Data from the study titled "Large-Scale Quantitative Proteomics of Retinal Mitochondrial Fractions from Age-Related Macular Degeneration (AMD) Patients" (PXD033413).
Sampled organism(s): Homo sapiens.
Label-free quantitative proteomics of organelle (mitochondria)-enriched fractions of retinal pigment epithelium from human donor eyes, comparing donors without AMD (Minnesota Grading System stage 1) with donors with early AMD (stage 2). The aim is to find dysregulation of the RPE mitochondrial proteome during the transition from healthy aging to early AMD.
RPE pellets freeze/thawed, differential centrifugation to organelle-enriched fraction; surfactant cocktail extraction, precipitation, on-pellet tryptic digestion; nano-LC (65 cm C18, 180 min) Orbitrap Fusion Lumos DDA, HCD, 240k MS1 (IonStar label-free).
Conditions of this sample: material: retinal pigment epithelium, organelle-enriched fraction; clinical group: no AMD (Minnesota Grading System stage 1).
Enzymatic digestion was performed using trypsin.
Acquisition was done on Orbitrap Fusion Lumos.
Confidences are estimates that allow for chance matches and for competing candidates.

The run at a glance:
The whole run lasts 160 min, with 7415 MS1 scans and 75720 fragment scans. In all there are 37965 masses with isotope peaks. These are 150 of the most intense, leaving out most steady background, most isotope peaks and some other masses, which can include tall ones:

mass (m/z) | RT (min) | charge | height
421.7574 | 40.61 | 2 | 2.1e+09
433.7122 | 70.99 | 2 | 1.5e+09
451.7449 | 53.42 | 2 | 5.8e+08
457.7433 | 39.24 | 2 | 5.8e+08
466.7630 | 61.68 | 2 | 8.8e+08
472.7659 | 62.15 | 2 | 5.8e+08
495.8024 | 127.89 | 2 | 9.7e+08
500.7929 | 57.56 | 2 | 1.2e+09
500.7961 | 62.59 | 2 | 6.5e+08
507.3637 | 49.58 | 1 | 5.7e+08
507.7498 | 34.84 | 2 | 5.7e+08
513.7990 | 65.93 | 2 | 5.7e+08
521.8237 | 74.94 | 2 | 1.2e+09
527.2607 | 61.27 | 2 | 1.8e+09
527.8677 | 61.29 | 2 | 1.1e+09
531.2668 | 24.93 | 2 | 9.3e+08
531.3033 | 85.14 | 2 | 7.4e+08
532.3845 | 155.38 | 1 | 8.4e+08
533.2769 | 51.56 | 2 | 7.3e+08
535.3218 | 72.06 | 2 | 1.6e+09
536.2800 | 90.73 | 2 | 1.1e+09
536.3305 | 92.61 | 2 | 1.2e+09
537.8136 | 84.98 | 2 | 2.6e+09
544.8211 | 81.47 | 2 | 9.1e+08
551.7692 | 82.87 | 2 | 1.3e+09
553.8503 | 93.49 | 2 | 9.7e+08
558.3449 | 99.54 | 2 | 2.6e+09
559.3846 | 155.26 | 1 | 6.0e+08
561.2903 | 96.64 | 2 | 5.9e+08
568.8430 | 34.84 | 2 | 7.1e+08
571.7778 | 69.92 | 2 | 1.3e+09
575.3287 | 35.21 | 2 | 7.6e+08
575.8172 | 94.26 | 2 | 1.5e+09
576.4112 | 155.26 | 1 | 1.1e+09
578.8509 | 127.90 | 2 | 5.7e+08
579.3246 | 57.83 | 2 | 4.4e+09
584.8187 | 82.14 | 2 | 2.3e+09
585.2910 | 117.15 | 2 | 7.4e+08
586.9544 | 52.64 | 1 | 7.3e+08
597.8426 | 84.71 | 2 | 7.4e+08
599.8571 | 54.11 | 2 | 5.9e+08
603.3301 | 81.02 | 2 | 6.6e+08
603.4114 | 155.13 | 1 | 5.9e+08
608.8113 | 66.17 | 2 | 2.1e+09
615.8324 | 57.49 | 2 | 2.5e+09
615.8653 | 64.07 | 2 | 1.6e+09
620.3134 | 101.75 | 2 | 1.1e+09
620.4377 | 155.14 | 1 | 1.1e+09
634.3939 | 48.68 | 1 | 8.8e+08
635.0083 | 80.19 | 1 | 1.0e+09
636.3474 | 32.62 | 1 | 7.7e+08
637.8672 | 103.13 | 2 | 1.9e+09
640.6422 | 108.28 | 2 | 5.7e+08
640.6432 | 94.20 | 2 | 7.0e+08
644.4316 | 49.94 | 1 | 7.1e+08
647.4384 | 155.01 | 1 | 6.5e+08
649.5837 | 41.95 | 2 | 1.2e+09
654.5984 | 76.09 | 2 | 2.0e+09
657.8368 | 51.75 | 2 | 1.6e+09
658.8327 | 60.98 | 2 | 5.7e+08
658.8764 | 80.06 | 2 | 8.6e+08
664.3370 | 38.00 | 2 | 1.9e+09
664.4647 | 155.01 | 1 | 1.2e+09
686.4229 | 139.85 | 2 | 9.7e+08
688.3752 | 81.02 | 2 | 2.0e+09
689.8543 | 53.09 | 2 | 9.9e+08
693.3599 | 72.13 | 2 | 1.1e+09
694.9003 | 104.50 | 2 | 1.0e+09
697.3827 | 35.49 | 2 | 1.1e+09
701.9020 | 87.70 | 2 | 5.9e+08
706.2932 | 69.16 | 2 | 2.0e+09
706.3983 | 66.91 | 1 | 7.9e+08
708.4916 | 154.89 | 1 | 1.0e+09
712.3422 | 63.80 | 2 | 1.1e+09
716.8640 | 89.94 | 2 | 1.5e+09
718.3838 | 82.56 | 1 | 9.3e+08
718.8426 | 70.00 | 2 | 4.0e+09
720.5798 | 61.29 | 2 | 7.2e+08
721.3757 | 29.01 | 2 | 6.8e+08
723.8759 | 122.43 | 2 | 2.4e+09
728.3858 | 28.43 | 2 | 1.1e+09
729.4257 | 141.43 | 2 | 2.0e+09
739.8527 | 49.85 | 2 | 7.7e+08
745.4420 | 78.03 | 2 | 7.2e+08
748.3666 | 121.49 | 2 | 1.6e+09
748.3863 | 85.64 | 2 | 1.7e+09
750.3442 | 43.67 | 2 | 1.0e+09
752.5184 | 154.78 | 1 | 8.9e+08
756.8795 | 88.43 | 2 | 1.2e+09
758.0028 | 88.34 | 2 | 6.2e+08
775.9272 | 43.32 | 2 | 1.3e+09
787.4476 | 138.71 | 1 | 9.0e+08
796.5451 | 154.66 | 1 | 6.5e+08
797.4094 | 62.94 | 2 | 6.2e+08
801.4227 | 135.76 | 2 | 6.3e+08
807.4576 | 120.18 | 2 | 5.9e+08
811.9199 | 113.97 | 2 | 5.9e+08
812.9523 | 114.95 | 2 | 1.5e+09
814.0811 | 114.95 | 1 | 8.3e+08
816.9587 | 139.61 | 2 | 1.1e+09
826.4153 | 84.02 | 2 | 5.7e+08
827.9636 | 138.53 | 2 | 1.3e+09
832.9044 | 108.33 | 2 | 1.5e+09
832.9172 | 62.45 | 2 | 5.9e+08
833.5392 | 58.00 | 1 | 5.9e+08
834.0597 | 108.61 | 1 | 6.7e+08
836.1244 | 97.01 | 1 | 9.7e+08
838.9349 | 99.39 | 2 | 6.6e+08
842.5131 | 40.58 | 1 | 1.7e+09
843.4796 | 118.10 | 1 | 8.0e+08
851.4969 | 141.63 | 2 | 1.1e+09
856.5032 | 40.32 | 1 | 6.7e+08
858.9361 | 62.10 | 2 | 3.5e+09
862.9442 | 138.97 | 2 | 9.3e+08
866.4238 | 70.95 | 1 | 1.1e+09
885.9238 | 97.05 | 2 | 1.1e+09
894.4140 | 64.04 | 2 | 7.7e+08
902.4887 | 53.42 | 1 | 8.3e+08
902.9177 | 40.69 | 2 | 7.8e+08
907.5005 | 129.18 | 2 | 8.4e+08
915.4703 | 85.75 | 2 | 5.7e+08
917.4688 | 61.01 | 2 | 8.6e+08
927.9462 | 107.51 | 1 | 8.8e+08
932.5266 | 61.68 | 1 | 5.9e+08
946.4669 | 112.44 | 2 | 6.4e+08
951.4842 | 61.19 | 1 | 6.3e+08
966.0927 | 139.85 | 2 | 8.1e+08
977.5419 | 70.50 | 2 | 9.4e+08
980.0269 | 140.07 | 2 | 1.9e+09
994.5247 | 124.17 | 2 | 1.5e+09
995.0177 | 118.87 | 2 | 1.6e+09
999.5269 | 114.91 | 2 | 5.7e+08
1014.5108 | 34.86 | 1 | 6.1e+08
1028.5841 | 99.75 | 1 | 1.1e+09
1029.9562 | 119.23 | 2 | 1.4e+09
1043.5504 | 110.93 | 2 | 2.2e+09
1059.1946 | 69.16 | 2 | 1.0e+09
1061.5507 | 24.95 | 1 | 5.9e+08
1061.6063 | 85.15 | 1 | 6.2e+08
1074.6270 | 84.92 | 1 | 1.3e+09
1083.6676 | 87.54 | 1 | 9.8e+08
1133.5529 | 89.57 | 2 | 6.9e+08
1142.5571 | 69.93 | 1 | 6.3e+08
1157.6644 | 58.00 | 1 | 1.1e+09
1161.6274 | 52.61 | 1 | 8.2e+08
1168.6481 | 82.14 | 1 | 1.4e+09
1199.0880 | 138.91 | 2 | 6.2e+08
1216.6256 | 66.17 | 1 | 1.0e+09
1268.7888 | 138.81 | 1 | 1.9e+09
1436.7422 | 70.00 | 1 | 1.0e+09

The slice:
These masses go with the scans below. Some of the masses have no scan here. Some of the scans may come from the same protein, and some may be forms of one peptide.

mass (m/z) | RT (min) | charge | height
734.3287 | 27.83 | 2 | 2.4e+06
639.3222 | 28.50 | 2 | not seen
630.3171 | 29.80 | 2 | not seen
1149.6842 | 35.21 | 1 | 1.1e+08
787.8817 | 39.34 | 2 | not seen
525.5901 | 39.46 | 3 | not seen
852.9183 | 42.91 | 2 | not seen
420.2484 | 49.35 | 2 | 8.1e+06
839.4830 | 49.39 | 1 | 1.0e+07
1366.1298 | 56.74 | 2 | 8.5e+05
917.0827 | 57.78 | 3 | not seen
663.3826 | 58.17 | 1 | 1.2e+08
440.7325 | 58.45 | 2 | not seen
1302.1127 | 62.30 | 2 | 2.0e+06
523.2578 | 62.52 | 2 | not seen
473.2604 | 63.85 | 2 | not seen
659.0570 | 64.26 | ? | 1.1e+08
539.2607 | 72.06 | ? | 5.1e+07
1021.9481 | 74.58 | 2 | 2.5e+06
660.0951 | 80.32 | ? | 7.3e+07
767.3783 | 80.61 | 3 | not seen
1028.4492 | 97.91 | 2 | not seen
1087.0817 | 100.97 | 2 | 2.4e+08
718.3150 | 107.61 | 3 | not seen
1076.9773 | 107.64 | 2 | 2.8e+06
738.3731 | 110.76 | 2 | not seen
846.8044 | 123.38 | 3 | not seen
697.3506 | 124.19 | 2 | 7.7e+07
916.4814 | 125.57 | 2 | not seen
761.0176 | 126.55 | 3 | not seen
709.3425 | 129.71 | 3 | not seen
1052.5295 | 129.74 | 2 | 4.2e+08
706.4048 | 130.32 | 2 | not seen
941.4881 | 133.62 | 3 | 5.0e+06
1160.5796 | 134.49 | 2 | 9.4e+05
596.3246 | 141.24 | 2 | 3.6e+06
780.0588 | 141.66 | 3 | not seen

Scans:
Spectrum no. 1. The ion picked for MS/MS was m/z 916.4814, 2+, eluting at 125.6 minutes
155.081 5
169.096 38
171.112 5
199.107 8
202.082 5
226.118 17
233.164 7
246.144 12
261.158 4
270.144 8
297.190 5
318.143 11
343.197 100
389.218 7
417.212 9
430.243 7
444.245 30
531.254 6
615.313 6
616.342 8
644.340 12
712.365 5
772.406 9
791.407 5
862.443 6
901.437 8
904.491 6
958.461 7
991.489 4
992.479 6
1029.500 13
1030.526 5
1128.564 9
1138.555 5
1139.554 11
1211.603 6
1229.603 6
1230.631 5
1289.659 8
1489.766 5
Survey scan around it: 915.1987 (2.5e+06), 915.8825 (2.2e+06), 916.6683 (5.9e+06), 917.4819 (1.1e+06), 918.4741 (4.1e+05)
Peak annotations:
  246.144 y3
  343.197 y4
  444.245 y5
  261.158 b2
  791.407 b8
  904.491 b9
  1289.659 b13
  1489.766 b15
  233.164 a2
  155.081 internal PG
  169.096 internal PA
  171.112 internal GI
  199.107 internal TP
  226.118 internal PAG
  270.144 internal TPA
  318.143 internal PGY
  417.212 internal PGYV
  531.254 internal PGYVGG
Candidate sequences:
- FLPGYVGGIQEGAVTPAGV, probable, 90%
Protein: 7-dehydrocholesterol reductase (DHCR7, Q9UBM7)

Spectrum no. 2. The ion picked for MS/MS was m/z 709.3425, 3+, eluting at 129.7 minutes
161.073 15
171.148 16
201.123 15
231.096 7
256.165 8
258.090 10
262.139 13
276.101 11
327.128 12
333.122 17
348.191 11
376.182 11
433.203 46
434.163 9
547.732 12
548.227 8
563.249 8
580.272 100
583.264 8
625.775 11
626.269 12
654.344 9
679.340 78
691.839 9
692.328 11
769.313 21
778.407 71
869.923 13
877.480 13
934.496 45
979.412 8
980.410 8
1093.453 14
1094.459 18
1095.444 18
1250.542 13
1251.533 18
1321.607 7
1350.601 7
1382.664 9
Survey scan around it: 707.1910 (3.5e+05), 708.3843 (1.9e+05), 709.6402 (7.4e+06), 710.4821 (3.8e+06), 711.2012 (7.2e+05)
Peak annotations:
  262.139 y2
  376.182 y3
  433.203 y4
  580.272 y5
  679.340 y6
  778.407 y7
  877.480 y8
  934.496 y9
  276.101 b3
  979.412 b9
  1093.453 b10
  563.249 y5-17
  258.090 b3-18
  161.073 a2
  201.123 internal SL
  256.165 internal VGV
  327.128 internal PDN
  434.163 internal FGND
  980.410 b9 13C
  1094.459 b10 13C
Candidate sequences:
- GMSLNLEPDNVGVVVFGNDK + a sodium ion in place of a proton (+21.982 Da) (site open), probable, 90%
Protein: ATP synthase F(1) complex subunit alpha, mitochondrial (ATP5F1A, P25705)

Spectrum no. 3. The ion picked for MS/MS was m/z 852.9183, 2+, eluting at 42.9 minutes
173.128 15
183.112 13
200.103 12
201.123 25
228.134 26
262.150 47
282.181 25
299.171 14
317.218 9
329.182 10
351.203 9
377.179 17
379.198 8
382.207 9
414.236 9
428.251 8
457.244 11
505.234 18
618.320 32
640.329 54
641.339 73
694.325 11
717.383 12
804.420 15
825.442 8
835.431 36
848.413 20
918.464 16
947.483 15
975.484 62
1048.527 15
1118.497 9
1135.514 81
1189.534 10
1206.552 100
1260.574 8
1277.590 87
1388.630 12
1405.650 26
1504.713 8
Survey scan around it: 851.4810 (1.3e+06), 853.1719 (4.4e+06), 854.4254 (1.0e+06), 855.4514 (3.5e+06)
Peak annotations:
  262.150 y2
  377.179 y3
  505.234 y4
  618.320 y5
  717.383 y6
  804.420 y7
  918.464 y8
  975.484 y9
  1135.514 y10
  1206.552 y11
  1277.590 y12
  1405.650 y13
  1504.713 y14
  201.123 b2
  428.251 b4
  1118.497 y10-17
  1189.534 y11-17
  1260.574 y12-17
  1388.630 y13-17
  694.325 y13-18^2
  183.112 b2-18
  282.181 b3-18
  173.128 a2
  200.103 internal QA
  228.134 internal VQ
  299.171 internal VQA
  329.182 internal TVQ
  414.236 internal NSVL
Candidate sequences:
- VTVQAAC(+57.02)GNSVLQDSR, confident, 99%
Protein: VPS10 domain-containing receptor SorCS2 (SORCS2, Q96PQ0)

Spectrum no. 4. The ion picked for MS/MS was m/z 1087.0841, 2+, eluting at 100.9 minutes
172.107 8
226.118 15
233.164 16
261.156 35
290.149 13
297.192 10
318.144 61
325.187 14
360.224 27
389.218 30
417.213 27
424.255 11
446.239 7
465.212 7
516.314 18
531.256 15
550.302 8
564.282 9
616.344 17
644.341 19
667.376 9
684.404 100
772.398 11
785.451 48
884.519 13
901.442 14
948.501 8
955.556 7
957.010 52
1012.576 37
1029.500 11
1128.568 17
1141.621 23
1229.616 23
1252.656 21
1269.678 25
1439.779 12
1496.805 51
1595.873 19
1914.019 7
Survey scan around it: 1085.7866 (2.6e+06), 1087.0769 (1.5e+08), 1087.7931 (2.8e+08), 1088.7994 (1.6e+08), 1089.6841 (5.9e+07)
Peak annotations:
  360.224 y3
  516.314 y5
  684.404 y7
  785.451 y8
  884.519 y9
  955.556 y10
  1012.576 y11
  1141.621 y12
  1269.678 y13
  1439.779 y15
  1496.805 y16
  1595.873 y17
  957.010 y20^2
  667.376 y7-17
  1252.656 y13-17
  948.501 y20-17^2
  233.164 a2
  226.118 internal PAG
  318.144 internal PGY
  325.187 internal PAGV
  417.213 internal PGYV
  424.255 internal PAGVV
  531.256 internal PGYVGG
Candidate sequences:
- FLPGYVGGIQEGAVTPAGVVNK, confident, 99%
Protein: 7-dehydrocholesterol reductase (DHCR7, Q9UBM7)

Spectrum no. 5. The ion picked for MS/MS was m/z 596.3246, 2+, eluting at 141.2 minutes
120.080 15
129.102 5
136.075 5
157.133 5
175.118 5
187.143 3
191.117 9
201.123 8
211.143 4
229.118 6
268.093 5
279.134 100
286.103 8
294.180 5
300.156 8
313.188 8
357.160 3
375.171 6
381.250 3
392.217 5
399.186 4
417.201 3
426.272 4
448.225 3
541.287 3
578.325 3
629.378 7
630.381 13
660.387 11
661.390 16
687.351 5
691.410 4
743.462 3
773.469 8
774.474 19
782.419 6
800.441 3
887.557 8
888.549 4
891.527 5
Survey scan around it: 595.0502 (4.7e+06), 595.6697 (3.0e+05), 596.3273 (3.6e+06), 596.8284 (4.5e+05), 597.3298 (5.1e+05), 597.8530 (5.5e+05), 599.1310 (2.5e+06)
Peak annotations:
  279.134 y2
  392.217 y3
  313.188 b3
  426.272 b4
  687.351 b6
  800.441 b7
  782.419 b7-18
  157.133 a2
  211.143 internal LP
  357.160 internal LC(+57.02)T-18
  375.171 internal LC(+57.02)T
  136.075 Imm-Y
Candidate sequences:
- ALQLC(+57.02)TLLPY, confident, 99%
Protein: Diacylglycerol kinase epsilon (DGKE, P52429)

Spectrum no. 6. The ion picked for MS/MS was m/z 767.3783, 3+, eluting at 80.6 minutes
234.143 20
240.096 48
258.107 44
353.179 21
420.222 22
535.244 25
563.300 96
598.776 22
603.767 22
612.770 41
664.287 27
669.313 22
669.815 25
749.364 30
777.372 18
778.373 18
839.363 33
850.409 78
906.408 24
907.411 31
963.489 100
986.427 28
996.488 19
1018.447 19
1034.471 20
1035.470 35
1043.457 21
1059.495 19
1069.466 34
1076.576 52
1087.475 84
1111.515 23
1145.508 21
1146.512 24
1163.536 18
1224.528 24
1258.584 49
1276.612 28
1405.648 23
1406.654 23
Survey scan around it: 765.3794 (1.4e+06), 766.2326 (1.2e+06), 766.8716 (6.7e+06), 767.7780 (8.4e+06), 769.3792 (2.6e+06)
Peak annotations:
  563.300 y5
  749.364 y7
  850.409 y8
  963.489 y9
  1076.576 y10
  839.363 b7
  986.427 b8
  1087.475 b9
  1224.528 b10
  612.770 b10^2
  669.313 b11^2
  1069.466 b9-18
  603.767 b10-18^2
  669.815 b11^2 13C
Candidate sequences:
- C(+39.99)EDRPVVFTHLLTADHGPPR, unlikely, 35%
Protein: UPF0598 protein C8orf82 (C8orf82, Q6P1X6), if the peptide is right

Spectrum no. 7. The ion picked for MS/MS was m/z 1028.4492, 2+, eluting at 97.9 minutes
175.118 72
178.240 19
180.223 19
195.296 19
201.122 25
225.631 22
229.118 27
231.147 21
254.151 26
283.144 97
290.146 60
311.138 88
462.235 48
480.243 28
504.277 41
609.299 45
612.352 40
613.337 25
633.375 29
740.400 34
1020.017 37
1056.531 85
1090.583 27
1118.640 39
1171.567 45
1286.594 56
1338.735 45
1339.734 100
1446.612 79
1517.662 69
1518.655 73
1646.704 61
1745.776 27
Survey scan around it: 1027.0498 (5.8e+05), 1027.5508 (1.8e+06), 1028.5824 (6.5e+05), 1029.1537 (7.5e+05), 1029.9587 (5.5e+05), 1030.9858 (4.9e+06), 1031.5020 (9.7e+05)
Peak annotations:
  175.118 y1
  290.146 y2
  504.277 y4
  1056.531 y10
  1171.567 y11
  1286.594 y12
  1446.612 y13
  1517.662 y14
  1646.704 y15
  1745.776 y16
  311.138 b2
  283.144 a2
  201.122 internal VE-28
  229.118 internal VE
  1518.655 y14 13C
Candidate sequences:
- FYVEAC(+57.02)DDGAD(-18.01)DVLTIDR, possible, 40%
- FYVEAC(+57.02)DDGADD(-18.01)VLTIDR, possible, 40%
The peaks do not settle the modification site.
Protein: Phosphatidylinositol-3-phosphatase SAC1 (SACM1L, Q9NTJ5)

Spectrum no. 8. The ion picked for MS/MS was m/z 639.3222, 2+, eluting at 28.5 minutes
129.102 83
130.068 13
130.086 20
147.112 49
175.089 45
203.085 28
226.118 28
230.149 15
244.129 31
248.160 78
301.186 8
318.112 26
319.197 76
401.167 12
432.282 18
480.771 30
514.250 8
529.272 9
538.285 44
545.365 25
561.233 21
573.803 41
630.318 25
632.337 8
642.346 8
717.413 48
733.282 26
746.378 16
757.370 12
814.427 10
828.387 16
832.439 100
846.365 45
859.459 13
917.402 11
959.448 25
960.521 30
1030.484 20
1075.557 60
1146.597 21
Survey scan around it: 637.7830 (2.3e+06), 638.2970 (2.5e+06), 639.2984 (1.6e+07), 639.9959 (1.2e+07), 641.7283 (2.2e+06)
Peak annotations:
  147.112 y1
  248.160 y2
  319.197 y3
  432.282 y4
  545.365 y5
  717.413 y7
  832.439 y8
  480.771 y9^2
  1075.557 y10
  538.285 y10^2
  1146.597 y11
  573.803 y11^2
  203.085 b2
  318.112 b3
  561.233 b5
  733.282 b7
  846.365 b8
  959.448 b9
  1030.484 b10
  129.102 y1-18
  130.086 y1-17
  230.149 y2-18
  301.186 y3-18
  814.427 y8-18
  175.089 a2
  630.318 parent-18^2
  244.129 internal DK
  401.167 internal DGDL
Candidate sequences:
- MADKDGDLIATK, confident, 99%
Protein: Calumenin (CALU, O43852)

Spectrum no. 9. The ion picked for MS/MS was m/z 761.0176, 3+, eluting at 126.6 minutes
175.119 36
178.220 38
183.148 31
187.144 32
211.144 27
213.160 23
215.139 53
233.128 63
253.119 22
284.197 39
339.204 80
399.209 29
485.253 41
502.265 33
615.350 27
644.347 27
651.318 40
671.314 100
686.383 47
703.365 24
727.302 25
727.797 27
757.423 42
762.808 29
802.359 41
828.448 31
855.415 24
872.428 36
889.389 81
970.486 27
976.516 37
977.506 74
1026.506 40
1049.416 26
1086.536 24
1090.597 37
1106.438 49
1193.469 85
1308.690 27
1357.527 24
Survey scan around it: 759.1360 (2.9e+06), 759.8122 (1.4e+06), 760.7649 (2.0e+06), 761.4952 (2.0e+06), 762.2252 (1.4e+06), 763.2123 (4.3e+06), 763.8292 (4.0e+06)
Peak annotations:
  175.119 y1
  485.253 y3
  671.314 y5
  802.359 y6
  889.389 y7
  1049.416 y8
  1106.438 y9
  1193.469 y10
  727.302 y12^2
  762.808 y13^2
  644.347 b6
  757.423 b7
  828.448 b8
  339.204 internal PLQ
  502.265 internal PLQY
  615.350 internal PLQYL
  686.383 internal PLQYLA
Candidate sequences:
- AAPLQYLAPYSGC(+57.02)SMGEYFR, confident, 99%
Protein: ATP synthase F(1) complex subunit alpha, mitochondrial (ATP5F1A, P25705)

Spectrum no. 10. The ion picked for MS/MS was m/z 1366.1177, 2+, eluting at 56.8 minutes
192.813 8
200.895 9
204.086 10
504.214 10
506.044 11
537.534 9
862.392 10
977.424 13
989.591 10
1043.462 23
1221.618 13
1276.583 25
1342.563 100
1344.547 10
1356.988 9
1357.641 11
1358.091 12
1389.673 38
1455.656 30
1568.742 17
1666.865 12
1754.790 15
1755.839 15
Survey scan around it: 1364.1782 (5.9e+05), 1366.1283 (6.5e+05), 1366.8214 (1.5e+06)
Peak annotations:
  1043.462 y9
  1342.563 y12
  1455.656 y13
  1568.742 y14
  1754.790 y15
  504.214 b4
  862.392 b7
  977.424 b8
  1276.583 b10
  1389.673 b11
Candidate sequences:
- MDKEETKDWILPSDYD(-18.01)HAEAEAR, unlikely, 25%
Protein: Calumenin (CALU, O43852), if the peptide is right

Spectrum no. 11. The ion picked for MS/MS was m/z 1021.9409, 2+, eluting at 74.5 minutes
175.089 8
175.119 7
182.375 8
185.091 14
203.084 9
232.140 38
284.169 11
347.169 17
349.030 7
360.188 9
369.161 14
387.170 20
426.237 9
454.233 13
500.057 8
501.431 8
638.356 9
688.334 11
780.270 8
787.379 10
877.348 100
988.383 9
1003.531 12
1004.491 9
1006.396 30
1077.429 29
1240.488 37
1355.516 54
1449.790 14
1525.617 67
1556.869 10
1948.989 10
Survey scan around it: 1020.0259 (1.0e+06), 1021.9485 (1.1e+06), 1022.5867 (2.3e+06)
Peak annotations:
  175.119 y1
  232.140 y2
  347.169 y3
  877.348 y8
  1006.396 y9
  1077.429 y10
  1240.488 y11
  1355.516 y12
  1525.617 y14
  203.084 b2
  988.383 y9-18
  387.170 b4-18
  175.089 a2
  185.091 internal PS
Candidate sequences:
- AMTTLGIDYAEPSC(+57.02)ADDGR, confident, 99%
Protein: Guanine nucleotide-binding protein G(t) subunit alpha-2 (GNAT2, P19087)

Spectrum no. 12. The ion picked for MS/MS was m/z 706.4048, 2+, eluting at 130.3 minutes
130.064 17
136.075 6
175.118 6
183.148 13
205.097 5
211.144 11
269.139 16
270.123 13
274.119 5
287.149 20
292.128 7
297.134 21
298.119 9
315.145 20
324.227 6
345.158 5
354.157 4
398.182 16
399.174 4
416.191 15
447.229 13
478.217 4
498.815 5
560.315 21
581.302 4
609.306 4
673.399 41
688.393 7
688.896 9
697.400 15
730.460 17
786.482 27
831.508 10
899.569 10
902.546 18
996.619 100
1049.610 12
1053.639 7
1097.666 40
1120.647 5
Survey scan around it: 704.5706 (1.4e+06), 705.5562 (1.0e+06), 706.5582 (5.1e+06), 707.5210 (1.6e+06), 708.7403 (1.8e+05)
Peak annotations:
  175.118 y1
  447.229 y4
  560.315 y5
  673.399 y6
  786.482 y7
  899.569 y8
  996.619 y9
  498.815 y9^2
  1097.666 y10
  315.145 b2
  416.191 b3
  297.134 b2-18
  298.119 b2-17
  398.182 b3-18
  609.306 b5-17
  287.149 a2
  697.400 parent-18^2
  183.148 internal PL-28
  211.144 internal PL
  324.227 internal PLI
Candidate sequences:
- QWTPLIILANSR, confident, 99%
Protein: Diacylglycerol kinase epsilon (DGKE, P52429)

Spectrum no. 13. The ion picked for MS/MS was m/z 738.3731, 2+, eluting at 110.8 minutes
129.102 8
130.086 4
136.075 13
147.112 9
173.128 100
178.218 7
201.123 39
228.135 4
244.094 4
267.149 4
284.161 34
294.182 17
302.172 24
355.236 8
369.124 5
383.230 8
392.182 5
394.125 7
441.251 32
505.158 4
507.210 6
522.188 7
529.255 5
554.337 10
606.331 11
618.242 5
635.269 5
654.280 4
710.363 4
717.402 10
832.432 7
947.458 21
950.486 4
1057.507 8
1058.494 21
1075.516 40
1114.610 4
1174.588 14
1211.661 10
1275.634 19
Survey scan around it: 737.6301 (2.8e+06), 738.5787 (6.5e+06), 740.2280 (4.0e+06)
Peak annotations:
  147.112 y1
  294.182 y2
  441.251 y3
  554.337 y4
  717.402 y5
  832.432 y6
  947.458 y7
  1075.516 y8
  1174.588 y9
  1275.634 y10
  201.123 b2
  302.172 b3
  129.102 y1-18
  130.086 y1-17
  1057.507 y8-18
  1058.494 y8-17
  529.255 y8-18^2
  284.161 b3-18
  383.230 b4-18
  173.128 a2
  228.135 internal VQ
  244.094 internal QD
  392.182 internal DYI
  394.125 internal DDY
  507.210 internal DDYI
  522.188 internal QDDY
  136.075 Imm-Y
Candidate sequences:
- SLTVQDDYIFFK, confident, 99%
Protein: VPS10 domain-containing receptor SorCS2 (SORCS2, Q96PQ0)

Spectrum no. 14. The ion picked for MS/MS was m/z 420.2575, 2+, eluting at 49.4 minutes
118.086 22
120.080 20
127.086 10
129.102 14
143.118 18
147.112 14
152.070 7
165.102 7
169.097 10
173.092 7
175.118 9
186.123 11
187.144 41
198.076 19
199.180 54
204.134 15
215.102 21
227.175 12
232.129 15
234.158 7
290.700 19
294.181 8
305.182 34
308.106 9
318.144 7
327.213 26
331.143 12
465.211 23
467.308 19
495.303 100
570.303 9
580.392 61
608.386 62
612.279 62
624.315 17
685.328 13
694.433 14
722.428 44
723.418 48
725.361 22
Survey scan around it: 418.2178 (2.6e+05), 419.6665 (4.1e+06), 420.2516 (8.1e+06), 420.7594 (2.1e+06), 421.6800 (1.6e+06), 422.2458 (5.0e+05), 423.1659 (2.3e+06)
Peak annotations:
  118.086 y1
  232.129 y2
  327.213 b3
  495.303 b5
  608.386 b6
  722.428 b7
  215.102 y2-17
  143.118 a2
  467.308 a5
  580.392 a6
  694.433 a7
Candidate sequences:
- GIRPAINV, probable, 95%
Protein: ATP synthase F(1) complex subunit alpha, mitochondrial (ATP5F1A, P25705)

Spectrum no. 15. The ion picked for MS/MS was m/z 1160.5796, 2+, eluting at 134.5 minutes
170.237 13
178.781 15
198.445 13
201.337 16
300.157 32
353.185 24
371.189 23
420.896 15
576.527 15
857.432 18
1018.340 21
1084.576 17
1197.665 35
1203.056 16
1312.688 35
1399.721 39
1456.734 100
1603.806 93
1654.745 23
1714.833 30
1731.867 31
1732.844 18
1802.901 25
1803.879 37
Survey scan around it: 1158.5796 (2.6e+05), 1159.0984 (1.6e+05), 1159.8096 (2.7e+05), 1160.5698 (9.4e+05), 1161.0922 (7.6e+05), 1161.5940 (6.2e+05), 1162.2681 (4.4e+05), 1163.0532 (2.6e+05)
Peak annotations:
  1084.576 y10
  1197.665 y11
  1312.688 y12
  1399.721 y13
  1456.734 y14
  1603.806 y15
  1731.867 y16
  1802.901 y17
  300.157 b3
  371.189 b4
  1714.833 y16-17
  857.432 y16-18^2
  353.185 b4-18
Candidate sequences:
- EVAAFAQFGSDLD(-18.01)AATQQLLSR, unlikely, 20%
- EVAAFAQFGSDLDAAT(-18.01)QQLLSR, unlikely, 10%
- EVAAFAQFGSDLDAATQQLLS(-18.01)R, unlikely, 5%
The peaks do not settle the modification site.
Protein: ATP synthase F(1) complex subunit alpha, mitochondrial (ATP5F1A, P25705), if the peptide is right

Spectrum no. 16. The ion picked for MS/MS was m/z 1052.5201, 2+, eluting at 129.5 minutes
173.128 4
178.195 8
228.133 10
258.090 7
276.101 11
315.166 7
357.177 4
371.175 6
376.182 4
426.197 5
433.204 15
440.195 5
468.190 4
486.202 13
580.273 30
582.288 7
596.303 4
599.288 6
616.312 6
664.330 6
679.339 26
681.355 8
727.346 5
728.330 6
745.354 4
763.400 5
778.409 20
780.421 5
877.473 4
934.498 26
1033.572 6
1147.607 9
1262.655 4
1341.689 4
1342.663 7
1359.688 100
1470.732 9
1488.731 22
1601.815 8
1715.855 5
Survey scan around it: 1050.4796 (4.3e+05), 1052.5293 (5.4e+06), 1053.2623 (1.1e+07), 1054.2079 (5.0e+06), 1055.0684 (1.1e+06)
Compared with scan 2, this peptide measures about 21.98 Da lighter. Recurring here: scan 2's b3, y3, y4, y5, y6, y7, y8 and y9.
Peak annotations:
  376.182 y3
  433.204 y4
  580.273 y5
  679.339 y6
  778.409 y7
  877.473 y8
  934.498 y9
  1033.572 y10
  1147.607 y11
  1359.688 y13
  1488.731 y14
  1601.815 y15
  1715.855 y16
  276.101 b3
  616.312 b6
  745.354 b7
  1341.689 y13-18
  1342.663 y13-17
  1470.732 y14-18
  258.090 b3-18
  371.175 b4-18
  486.202 b5-17
  599.288 b6-17
  727.346 b7-18
  728.330 b7-17
  228.133 internal LN
  315.166 internal SLN
  357.177 internal NLE
  426.197 internal PDNV
  582.288 internal PDNVGV
Candidate sequences:
- GMSLNLEPDNVGVVVFGNDK, confident, 99%
Protein: ATP synthase F(1) complex subunit alpha, mitochondrial (ATP5F1A, P25705)

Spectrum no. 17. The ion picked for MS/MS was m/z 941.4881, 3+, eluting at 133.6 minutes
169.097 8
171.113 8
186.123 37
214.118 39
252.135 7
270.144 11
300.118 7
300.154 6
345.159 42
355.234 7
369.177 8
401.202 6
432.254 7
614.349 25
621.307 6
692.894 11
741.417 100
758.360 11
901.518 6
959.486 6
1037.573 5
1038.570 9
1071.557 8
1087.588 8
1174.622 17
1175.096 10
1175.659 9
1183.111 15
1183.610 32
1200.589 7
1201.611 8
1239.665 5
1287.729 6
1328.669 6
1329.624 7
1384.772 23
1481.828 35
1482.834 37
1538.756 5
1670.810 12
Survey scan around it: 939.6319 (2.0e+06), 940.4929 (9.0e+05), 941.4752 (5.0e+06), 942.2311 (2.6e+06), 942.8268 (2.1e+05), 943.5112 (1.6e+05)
Peak annotations:
  621.307 y5
  758.360 y6
  1071.557 y9
  1200.589 y10
  1328.669 y11
  1670.810 y14
  1183.111 y21^2
  1239.665 y22^2
  214.118 b2
  345.159 b3
  1538.756 y13-17
  186.123 a2
  252.135 internal PAT-18
  270.144 internal PAT
  1183.610 y21^2 13C
Candidate sequences:
- NVMIPATIAQLDNLQELSLHQC(+57.02)SVK, probable, 90%
Protein: Volume-regulated anion channel subunit LRRC8C (LRRC8C, Q8TDW0)

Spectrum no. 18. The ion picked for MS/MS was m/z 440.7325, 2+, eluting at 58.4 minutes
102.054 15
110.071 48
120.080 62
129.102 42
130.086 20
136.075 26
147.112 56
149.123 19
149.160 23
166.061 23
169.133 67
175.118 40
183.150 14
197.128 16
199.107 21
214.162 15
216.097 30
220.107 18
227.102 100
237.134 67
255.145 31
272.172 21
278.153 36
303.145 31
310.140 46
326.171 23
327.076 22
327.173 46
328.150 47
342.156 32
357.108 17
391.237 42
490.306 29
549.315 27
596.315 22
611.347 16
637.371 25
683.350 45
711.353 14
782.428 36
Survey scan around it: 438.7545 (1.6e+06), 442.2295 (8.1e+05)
Peak annotations:
  147.112 y1
  278.153 y2
  391.237 y3
  490.306 y4
  637.371 y5
  129.102 y1-18
  130.086 y1-17
  216.097 a2
  102.054 Imm-E
  120.080 Imm-F
Candidate sequences:
- NEFVLMK, confident, 99%
Protein: VPS10 domain-containing receptor SorCS2 (SORCS2, Q96PQ0)

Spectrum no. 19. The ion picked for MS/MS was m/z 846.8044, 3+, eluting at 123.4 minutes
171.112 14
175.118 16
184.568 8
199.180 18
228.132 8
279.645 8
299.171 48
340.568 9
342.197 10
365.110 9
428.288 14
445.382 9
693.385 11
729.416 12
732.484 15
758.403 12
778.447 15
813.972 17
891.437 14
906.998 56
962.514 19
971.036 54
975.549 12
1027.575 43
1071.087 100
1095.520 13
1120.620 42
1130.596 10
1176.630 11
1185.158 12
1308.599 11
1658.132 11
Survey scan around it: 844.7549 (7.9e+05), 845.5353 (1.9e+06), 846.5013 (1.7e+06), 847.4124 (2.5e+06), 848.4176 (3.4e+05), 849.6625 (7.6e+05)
Peak annotations:
  175.118 y1
  732.484 y6
  778.447 y14^2
  813.972 y15^2
  906.998 y17^2
  971.036 y18^2
  1027.575 y19^2
  1071.087 y20^2
  1120.620 y21^2
  171.112 b2
  299.171 b3
  962.514 y18-17^2
  228.132 internal QV
Candidate sequences:
- GLQVSIQGEAVAVRPGEDVLFVVR, probable, 90%
Protein: VPS10 domain-containing receptor SorCS2 (SORCS2, Q96PQ0)

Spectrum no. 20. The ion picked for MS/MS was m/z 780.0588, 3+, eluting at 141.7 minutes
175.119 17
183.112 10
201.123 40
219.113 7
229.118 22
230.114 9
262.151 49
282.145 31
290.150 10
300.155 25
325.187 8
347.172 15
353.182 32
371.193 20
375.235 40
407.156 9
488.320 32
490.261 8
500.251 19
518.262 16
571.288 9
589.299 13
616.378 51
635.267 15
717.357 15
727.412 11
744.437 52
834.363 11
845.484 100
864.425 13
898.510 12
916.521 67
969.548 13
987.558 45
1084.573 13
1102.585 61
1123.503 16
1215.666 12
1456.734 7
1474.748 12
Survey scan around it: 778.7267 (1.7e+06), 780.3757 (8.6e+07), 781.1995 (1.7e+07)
Peak annotations:
  175.119 y1
  262.151 y2
  375.235 y3
  488.320 y4
  616.378 y5
  744.437 y6
  845.484 y7
  916.521 y8
  987.558 y9
  1102.585 y10
  1215.666 y11
  1474.748 y14
  229.118 b2
  300.155 b3
  371.193 b4
  518.262 b5
  589.299 b6
  717.357 b7
  864.425 b8
  1123.503 b11
  727.412 y6-17
  898.510 y8-18
  969.548 y9-18
  1084.573 y10-18
  1456.734 y14-18
  282.145 b3-18
  353.182 b4-18
  500.251 b5-18
  571.288 b6-18
  201.123 a2
  219.113 internal AF
  230.114 internal TQ
  290.150 internal AAF
  347.172 internal FAQ
  407.156 internal FGSD
Candidate sequences:
- EVAAFAQFGSDLDAATQQLLSR, confident, 99%
Protein: ATP synthase F(1) complex subunit alpha, mitochondrial (ATP5F1A, P25705)

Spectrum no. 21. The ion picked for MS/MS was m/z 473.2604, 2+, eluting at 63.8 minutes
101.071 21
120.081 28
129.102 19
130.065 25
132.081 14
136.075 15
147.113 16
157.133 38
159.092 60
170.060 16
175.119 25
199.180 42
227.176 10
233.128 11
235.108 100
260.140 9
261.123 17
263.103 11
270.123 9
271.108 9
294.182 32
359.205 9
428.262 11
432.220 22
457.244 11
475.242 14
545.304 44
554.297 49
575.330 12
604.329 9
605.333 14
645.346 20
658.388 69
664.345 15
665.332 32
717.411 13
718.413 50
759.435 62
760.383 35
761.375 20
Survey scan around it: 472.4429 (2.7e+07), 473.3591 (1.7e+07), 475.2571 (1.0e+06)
Peak annotations:
  175.119 y1
  432.220 y3
  545.304 y4
  658.388 y5
  759.435 y6
  270.123 b2-18
  260.140 a2
  101.071 Imm-Q
  159.092 Imm-W
Candidate sequences:
- WTLLQER, confident, 99%
Protein: VPS10 domain-containing receptor SorCS2 (SORCS2, Q96PQ0)

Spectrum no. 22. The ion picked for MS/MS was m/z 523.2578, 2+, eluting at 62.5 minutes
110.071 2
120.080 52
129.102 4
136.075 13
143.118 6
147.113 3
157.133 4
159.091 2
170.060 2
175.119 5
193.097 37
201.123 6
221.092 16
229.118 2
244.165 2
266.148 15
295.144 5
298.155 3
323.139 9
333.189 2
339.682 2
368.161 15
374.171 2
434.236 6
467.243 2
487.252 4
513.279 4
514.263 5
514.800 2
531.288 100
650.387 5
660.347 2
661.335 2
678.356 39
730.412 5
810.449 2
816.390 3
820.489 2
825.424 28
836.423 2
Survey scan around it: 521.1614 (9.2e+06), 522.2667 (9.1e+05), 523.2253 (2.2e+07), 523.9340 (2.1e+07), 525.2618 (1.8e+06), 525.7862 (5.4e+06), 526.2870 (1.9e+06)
Peak annotations:
  175.119 y1
  333.189 y3
  434.236 y4
  531.288 y5
  266.148 y5^2
  678.356 y6
  339.682 y6^2
  825.424 y7
  221.092 b2
  368.161 b3
  513.279 y5-18
  660.347 y6-18
  661.335 y6-17
  193.097 a2
  295.144 internal FF
  120.080 Imm-F
  136.075 Imm-Y
Candidate sequences:
- GYFFPTSAR, confident, 99%
Protein: 7-dehydrocholesterol reductase (DHCR7, Q9UBM7)

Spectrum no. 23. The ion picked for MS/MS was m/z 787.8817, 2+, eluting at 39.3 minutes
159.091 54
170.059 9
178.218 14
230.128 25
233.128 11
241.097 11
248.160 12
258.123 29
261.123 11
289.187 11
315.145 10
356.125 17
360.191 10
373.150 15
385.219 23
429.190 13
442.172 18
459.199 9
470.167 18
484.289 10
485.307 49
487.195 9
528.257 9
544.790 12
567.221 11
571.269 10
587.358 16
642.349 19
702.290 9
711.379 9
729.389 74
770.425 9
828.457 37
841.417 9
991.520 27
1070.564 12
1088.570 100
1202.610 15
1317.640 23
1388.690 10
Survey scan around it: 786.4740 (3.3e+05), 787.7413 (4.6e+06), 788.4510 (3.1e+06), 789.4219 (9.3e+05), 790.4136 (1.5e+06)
Peak annotations:
  248.160 y2
  385.219 y3
  484.289 y4
  729.389 y7
  828.457 y8
  991.520 y9
  1088.570 y10
  544.790 y10^2
  1202.610 y11
  1317.640 y12
  1388.690 y13
  258.123 b2
  373.150 b3
  487.195 b4
  711.379 y7-18
  1070.564 y10-18
  470.167 b4-17
  567.221 b5-17
  230.128 a2
  459.199 a4
  233.128 internal PY-28
  261.123 internal PY
  360.191 internal PYV
  159.091 Imm-W
Candidate sequences:
- WADNPYVSGTVHTK, confident, 99%
Protein: VPS10 domain-containing receptor SorCS2 (SORCS2, Q96PQ0)

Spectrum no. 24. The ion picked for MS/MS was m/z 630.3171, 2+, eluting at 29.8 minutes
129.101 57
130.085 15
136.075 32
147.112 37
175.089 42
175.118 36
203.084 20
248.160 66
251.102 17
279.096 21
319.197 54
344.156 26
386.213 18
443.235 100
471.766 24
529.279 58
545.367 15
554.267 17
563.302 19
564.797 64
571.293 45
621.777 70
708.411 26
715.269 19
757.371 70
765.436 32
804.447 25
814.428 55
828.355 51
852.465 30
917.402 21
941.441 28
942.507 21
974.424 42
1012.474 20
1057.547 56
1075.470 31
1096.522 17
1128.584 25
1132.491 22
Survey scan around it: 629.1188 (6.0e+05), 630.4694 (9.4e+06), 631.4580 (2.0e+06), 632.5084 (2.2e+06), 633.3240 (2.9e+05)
Peak annotations:
  147.112 y1
  248.160 y2
  319.197 y3
  545.367 y5
  814.428 y8
  471.766 y9^2
  1057.547 y10
  529.279 y10^2
  1128.584 y11
  564.797 y11^2
  203.084 b2
  715.269 b7
  828.355 b8
  941.441 b9
  1012.474 b10
  129.101 y1-18
  130.085 y1-17
  175.089 a2
Candidate sequences:
- MADKD(-18.01)GDLIATK, possible, 45%
- MADKDGD(-18.01)LIATK, possible, 45%
The peaks do not settle the modification site.
Protein: Calumenin (CALU, O43852)

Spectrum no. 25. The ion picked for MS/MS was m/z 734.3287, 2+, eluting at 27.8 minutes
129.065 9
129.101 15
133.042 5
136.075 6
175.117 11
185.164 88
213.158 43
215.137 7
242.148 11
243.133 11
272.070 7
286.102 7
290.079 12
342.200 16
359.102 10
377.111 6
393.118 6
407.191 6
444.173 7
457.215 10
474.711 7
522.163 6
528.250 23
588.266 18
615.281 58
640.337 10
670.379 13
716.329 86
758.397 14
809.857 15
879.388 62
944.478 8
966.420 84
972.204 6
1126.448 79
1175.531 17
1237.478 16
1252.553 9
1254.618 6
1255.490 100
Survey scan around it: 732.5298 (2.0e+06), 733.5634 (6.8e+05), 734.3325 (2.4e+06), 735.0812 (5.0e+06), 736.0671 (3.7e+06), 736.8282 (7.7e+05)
Peak annotations:
  175.117 y1
  457.215 y4
  528.250 y5
  615.281 y6
  716.329 y7
  879.388 y8
  966.420 y9
  1126.448 y10
  1255.490 y11
  213.158 b2
  342.200 b3
  474.711 y9-18^2
  1237.478 y11-18
  185.164 a2
  215.137 internal IE-28
  243.133 internal IE
  272.070 internal EC(+57.02)-18
  290.079 internal EC(+57.02)
  359.102 internal EC(+57.02)S-18
  377.111 internal EC(+57.02)S
  133.042 Imm-C(cam)
  136.075 Imm-Y
Candidate sequences:
- VIEC(+57.02)SYTSAD(-18.01)GQR, probable, 85%
Protein: 7-dehydrocholesterol reductase (DHCR7, Q9UBM7)

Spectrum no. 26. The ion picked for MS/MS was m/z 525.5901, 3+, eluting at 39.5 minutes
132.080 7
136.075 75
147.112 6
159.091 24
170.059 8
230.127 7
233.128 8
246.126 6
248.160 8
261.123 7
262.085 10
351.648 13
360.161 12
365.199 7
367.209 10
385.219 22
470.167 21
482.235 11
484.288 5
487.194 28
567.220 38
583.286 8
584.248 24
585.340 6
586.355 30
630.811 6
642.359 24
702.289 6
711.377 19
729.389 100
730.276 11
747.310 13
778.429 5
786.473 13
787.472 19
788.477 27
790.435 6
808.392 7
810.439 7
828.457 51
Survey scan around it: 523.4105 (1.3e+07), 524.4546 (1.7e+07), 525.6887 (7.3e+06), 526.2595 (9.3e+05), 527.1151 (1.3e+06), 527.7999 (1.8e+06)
Same neutral mass as scan 23, in a different charge state and at about the same time. Shared peaks include that scan's b4, y2, y3, y4, y7 and y8.
Peak annotations:
  147.112 y1
  248.160 y2
  385.219 y3
  484.288 y4
  585.340 y5
  642.359 y6
  729.389 y7
  365.199 y7^2
  828.457 y8
  487.194 b4
  584.248 b5
  747.310 b6
  367.209 y3-18
  711.377 y7-18
  810.439 y8-18
  470.167 b4-17
  567.220 b5-17
  730.276 b6-17
  230.127 a2
  233.128 internal PY-28
  261.123 internal PY
  136.075 Imm-Y
  159.091 Imm-W
Candidate sequences:
- WADNPYVSGTVHTK, confident, 99%
Protein: VPS10 domain-containing receptor SorCS2 (SORCS2, Q96PQ0)

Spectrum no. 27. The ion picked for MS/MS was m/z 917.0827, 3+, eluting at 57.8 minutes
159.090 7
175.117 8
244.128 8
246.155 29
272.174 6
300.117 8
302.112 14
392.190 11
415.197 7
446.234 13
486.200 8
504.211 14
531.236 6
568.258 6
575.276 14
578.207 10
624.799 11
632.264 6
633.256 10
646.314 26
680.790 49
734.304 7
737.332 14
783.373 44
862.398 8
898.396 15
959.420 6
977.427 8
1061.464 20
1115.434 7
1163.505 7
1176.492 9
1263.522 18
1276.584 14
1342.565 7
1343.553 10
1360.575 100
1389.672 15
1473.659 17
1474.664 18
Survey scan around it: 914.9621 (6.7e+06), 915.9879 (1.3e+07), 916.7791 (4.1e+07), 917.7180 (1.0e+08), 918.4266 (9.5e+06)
Peak annotations:
  175.117 y1
  246.155 y2
  446.234 y4
  575.276 y5
  646.314 y6
  783.373 y7
  392.190 y7^2
  898.396 y8
  1061.464 y9
  531.236 y9^2
  1176.492 y10
  1263.522 y11
  632.264 y11^2
  1360.575 y12
  680.790 y12^2
  1473.659 y13
  737.332 y13^2
  504.211 b4
  633.256 b5
  734.304 b6
  862.398 b7
  977.427 b8
  1163.505 b9
  1276.584 b10
  1389.672 b11
  1342.565 y12-18
  1343.553 y12-17
  486.200 b4-18
  959.420 b8-18
  244.128 internal DK
  300.117 internal PSD
  302.112 internal DW
  415.197 internal DWI
  578.207 internal PSDYD
  159.090 Imm-W
  1474.664 y13 13C
Candidate sequences:
- MDKEETKDWILPSDYDHAEAEAR, confident, 99%
Protein: Calumenin (CALU, O43852)

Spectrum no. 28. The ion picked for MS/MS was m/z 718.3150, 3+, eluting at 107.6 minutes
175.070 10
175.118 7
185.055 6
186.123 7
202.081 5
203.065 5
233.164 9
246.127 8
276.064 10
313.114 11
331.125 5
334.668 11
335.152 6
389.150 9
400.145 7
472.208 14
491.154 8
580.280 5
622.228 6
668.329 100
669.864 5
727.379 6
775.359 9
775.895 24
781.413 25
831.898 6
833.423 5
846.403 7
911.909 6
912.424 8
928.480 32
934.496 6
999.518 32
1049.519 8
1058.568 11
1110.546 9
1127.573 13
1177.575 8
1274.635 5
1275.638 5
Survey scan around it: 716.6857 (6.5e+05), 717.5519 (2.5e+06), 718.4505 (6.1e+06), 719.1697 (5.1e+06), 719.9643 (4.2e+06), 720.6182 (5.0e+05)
Peak annotations:
  175.118 y1
  335.152 y2
  472.208 y3
  668.329 y5
  334.668 y5^2
  781.413 y6
  928.480 y7
  999.518 y8
  1127.573 y9
  1274.635 y10
  775.359 y12^2
  831.898 y13^2
  911.909 y14^2
  203.065 b2
  331.125 b3
  491.154 b4
  1110.546 y9-17
  185.055 b2-18
  313.114 b3-18
  175.070 a2
  276.064 internal DC(+57.02)
  389.150 internal C(+57.02)ID
  1275.638 y10 13C
Candidate sequences:
- DSQC(+57.02)IDC(+57.02)FQAFLPVHC(+57.02)R, confident, 99%
Protein: GPI alpha-1,4-mannosyltransferase I, stabilizing subunit (PIGX, Q8TBF5)

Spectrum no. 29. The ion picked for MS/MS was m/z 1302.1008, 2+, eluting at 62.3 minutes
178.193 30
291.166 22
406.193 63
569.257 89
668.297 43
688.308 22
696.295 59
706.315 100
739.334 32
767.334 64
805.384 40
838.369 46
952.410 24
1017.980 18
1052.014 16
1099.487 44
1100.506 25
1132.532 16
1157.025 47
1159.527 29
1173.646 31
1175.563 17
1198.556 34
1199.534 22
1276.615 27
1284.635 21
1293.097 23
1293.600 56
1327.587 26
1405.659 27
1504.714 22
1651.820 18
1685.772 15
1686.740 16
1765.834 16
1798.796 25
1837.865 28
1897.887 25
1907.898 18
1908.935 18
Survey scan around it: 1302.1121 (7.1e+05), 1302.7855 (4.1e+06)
Peak annotations:
  291.166 y3
  406.193 y4
  569.257 y5
  706.315 y6
  805.384 y7
  1175.563 y10
  1276.615 y11
  1405.659 y12
  1504.714 y13
  1765.834 y15
  1907.898 y17
  1159.527 y21^2
  696.295 b7
  767.334 b8
  838.369 b9
  952.410 b10
  1099.487 b11
  1198.556 b12
  1327.587 b13
  1897.887 b18
  1017.980 b19^2
  1157.025 b21^2
  688.308 y6-18
  668.297 a7
  739.334 a8
  1293.097 parent-18^2
  1293.600 parent-17^2
Candidate sequences:
- GIDSEGHAANFVETEQIVHYN(+0.98)GSK, confident, 99%
Protein: Phosphatidylinositol-3-phosphatase SAC1 (SACM1L, Q9NTJ5)

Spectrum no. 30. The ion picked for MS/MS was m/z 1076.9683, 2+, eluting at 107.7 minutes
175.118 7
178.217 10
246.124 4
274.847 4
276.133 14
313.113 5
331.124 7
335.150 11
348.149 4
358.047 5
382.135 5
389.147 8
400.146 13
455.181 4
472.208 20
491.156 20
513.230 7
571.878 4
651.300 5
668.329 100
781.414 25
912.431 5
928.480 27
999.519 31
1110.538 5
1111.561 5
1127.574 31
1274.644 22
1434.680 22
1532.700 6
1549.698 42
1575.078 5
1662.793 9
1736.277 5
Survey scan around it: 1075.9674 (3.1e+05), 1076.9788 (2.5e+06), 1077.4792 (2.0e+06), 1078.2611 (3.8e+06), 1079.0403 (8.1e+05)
The same neutral mass as scan 28, at another charge and at about the same time. The peaks in common include scan 28's y2, y3, y5, y6, y7, y8, y9 and y10.
Peak annotations:
  175.118 y1
  335.150 y2
  472.208 y3
  668.329 y5
  781.414 y6
  928.480 y7
  999.519 y8
  1127.574 y9
  1274.644 y10
  1434.680 y11
  1549.698 y12
  1662.793 y13
  331.124 b3
  491.156 b4
  455.181 y3-17
  651.300 y5-17
  313.113 b3-18
  276.133 internal FQ
  389.147 internal C(+57.02)ID
Candidate sequences:
- DSQC(+57.02)IDC(+57.02)FQAFLPVHC(+57.02)R, confident, 99%
Protein: GPI alpha-1,4-mannosyltransferase I, stabilizing subunit (PIGX, Q8TBF5)

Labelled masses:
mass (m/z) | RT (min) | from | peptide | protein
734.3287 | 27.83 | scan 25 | VIEC(+57.02)SYTSAD(-18.01)GQR | DHCR7
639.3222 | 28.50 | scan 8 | MADKDGDLIATK | CALU
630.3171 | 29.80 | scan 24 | MADKD(-18.01)GDLIATK (site uncertain) | CALU
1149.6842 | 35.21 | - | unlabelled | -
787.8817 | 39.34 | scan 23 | WADNPYVSGTVHTK | SORCS2
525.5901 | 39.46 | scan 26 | WADNPYVSGTVHTK | SORCS2
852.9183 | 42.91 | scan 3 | VTVQAAC(+57.02)GNSVLQDSR | SORCS2
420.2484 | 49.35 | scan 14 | GIRPAINV | ATP5F1A
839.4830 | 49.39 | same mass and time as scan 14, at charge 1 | GIRPAINV | ATP5F1A
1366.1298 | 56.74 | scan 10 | MDKEETKDWILPSDYD(-18.01)HAEAEAR (only a guess) | CALU, if the peptide is right
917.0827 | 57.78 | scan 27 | MDKEETKDWILPSDYDHAEAEAR | CALU
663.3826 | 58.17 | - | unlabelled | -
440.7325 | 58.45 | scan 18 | NEFVLMK | SORCS2
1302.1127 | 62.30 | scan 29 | GIDSEGHAANFVETEQIVHYN(+0.98)GSK | SACM1L
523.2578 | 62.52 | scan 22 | GYFFPTSAR | DHCR7
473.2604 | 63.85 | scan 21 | WTLLQER | SORCS2
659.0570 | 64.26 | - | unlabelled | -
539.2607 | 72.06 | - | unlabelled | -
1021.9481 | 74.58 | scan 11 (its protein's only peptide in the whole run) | AMTTLGIDYAEPSC(+57.02)ADDGR | GNAT2 (rests on one peptide)
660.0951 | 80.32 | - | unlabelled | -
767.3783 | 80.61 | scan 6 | C(+39.99)EDRPVVFTHLLTADHGPPR (only a guess) | C8orf82, if the peptide is right
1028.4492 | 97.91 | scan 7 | FYVEAC(+57.02)DDGAD(-18.01)DVLTIDR (site uncertain) | SACM1L
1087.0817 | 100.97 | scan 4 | FLPGYVGGIQEGAVTPAGVVNK | DHCR7
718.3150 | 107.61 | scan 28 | DSQC(+57.02)IDC(+57.02)FQAFLPVHC(+57.02)R | PIGX
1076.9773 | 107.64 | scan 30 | DSQC(+57.02)IDC(+57.02)FQAFLPVHC(+57.02)R | PIGX
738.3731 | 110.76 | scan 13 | SLTVQDDYIFFK | SORCS2
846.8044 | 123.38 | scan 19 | GLQVSIQGEAVAVRPGEDVLFVVR | SORCS2
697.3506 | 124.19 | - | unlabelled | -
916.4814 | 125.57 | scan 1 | FLPGYVGGIQEGAVTPAGV | DHCR7
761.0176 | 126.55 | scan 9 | AAPLQYLAPYSGC(+57.02)SMGEYFR | ATP5F1A
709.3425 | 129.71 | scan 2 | GMSLNLEPDNVGVVVFGNDK with a sodium ion in place of a proton (+21.982 Da) (unlocalised) | ATP5F1A
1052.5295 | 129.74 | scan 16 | GMSLNLEPDNVGVVVFGNDK | ATP5F1A
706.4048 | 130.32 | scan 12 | QWTPLIILANSR | DGKE
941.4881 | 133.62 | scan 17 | NVMIPATIAQLDNLQELSLHQC(+57.02)SVK | LRRC8C
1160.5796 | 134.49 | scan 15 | EVAAFAQFGSDLD(-18.01)AATQQLLSR (only a guess) | ATP5F1A, if the peptide is right
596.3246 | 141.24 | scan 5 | ALQLC(+57.02)TLLPY | DGKE
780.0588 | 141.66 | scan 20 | EVAAFAQFGSDLDAATQQLLSR | ATP5F1A

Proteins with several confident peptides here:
- Scans 1, 4, 22 and 25: 4 peptides of 7-dehydrocholesterol reductase (DHCR7, Q9UBM7). These scans cover residues 121-142, 199-207 and 377-389 of its 475 residues.
- Scans 2, 9, 14, 16 and 20: 4 peptides of ATP synthase F(1) complex subunit alpha, mitochondrial (ATP5F1A, P25705). These scans cover residues 104-123, 282-301, 403-410 and 442-463 of its 553 residues. Scan 15 may belong here too.
- Scans 3, 13, 18, 19, 21, 23 and 26: 6 peptides of VPS10 domain-containing receptor SorCS2 (SORCS2, Q96PQ0). These scans cover residues 282-288, 346-357, 373-379, 507-520, 782-805 and 936-951 of its 1159 residues.
- Scans 5 and 12: 2 peptides of Diacylglycerol kinase epsilon (DGKE, P52429). These scans cover residues 216-227 and 260-269 of its 567 residues.
- Scans 7 and 29: 2 peptides of Phosphatidylinositol-3-phosphatase SAC1 (SACM1L, Q9NTJ5). These scans cover residues 18-35 and 227-250 of its 587 residues.
- Scans 8, 24 and 27: 2 peptides of Calumenin (CALU, O43852). These scans cover residues 162-173 and 249-271 of its 315 residues. Scan 10 may belong here too.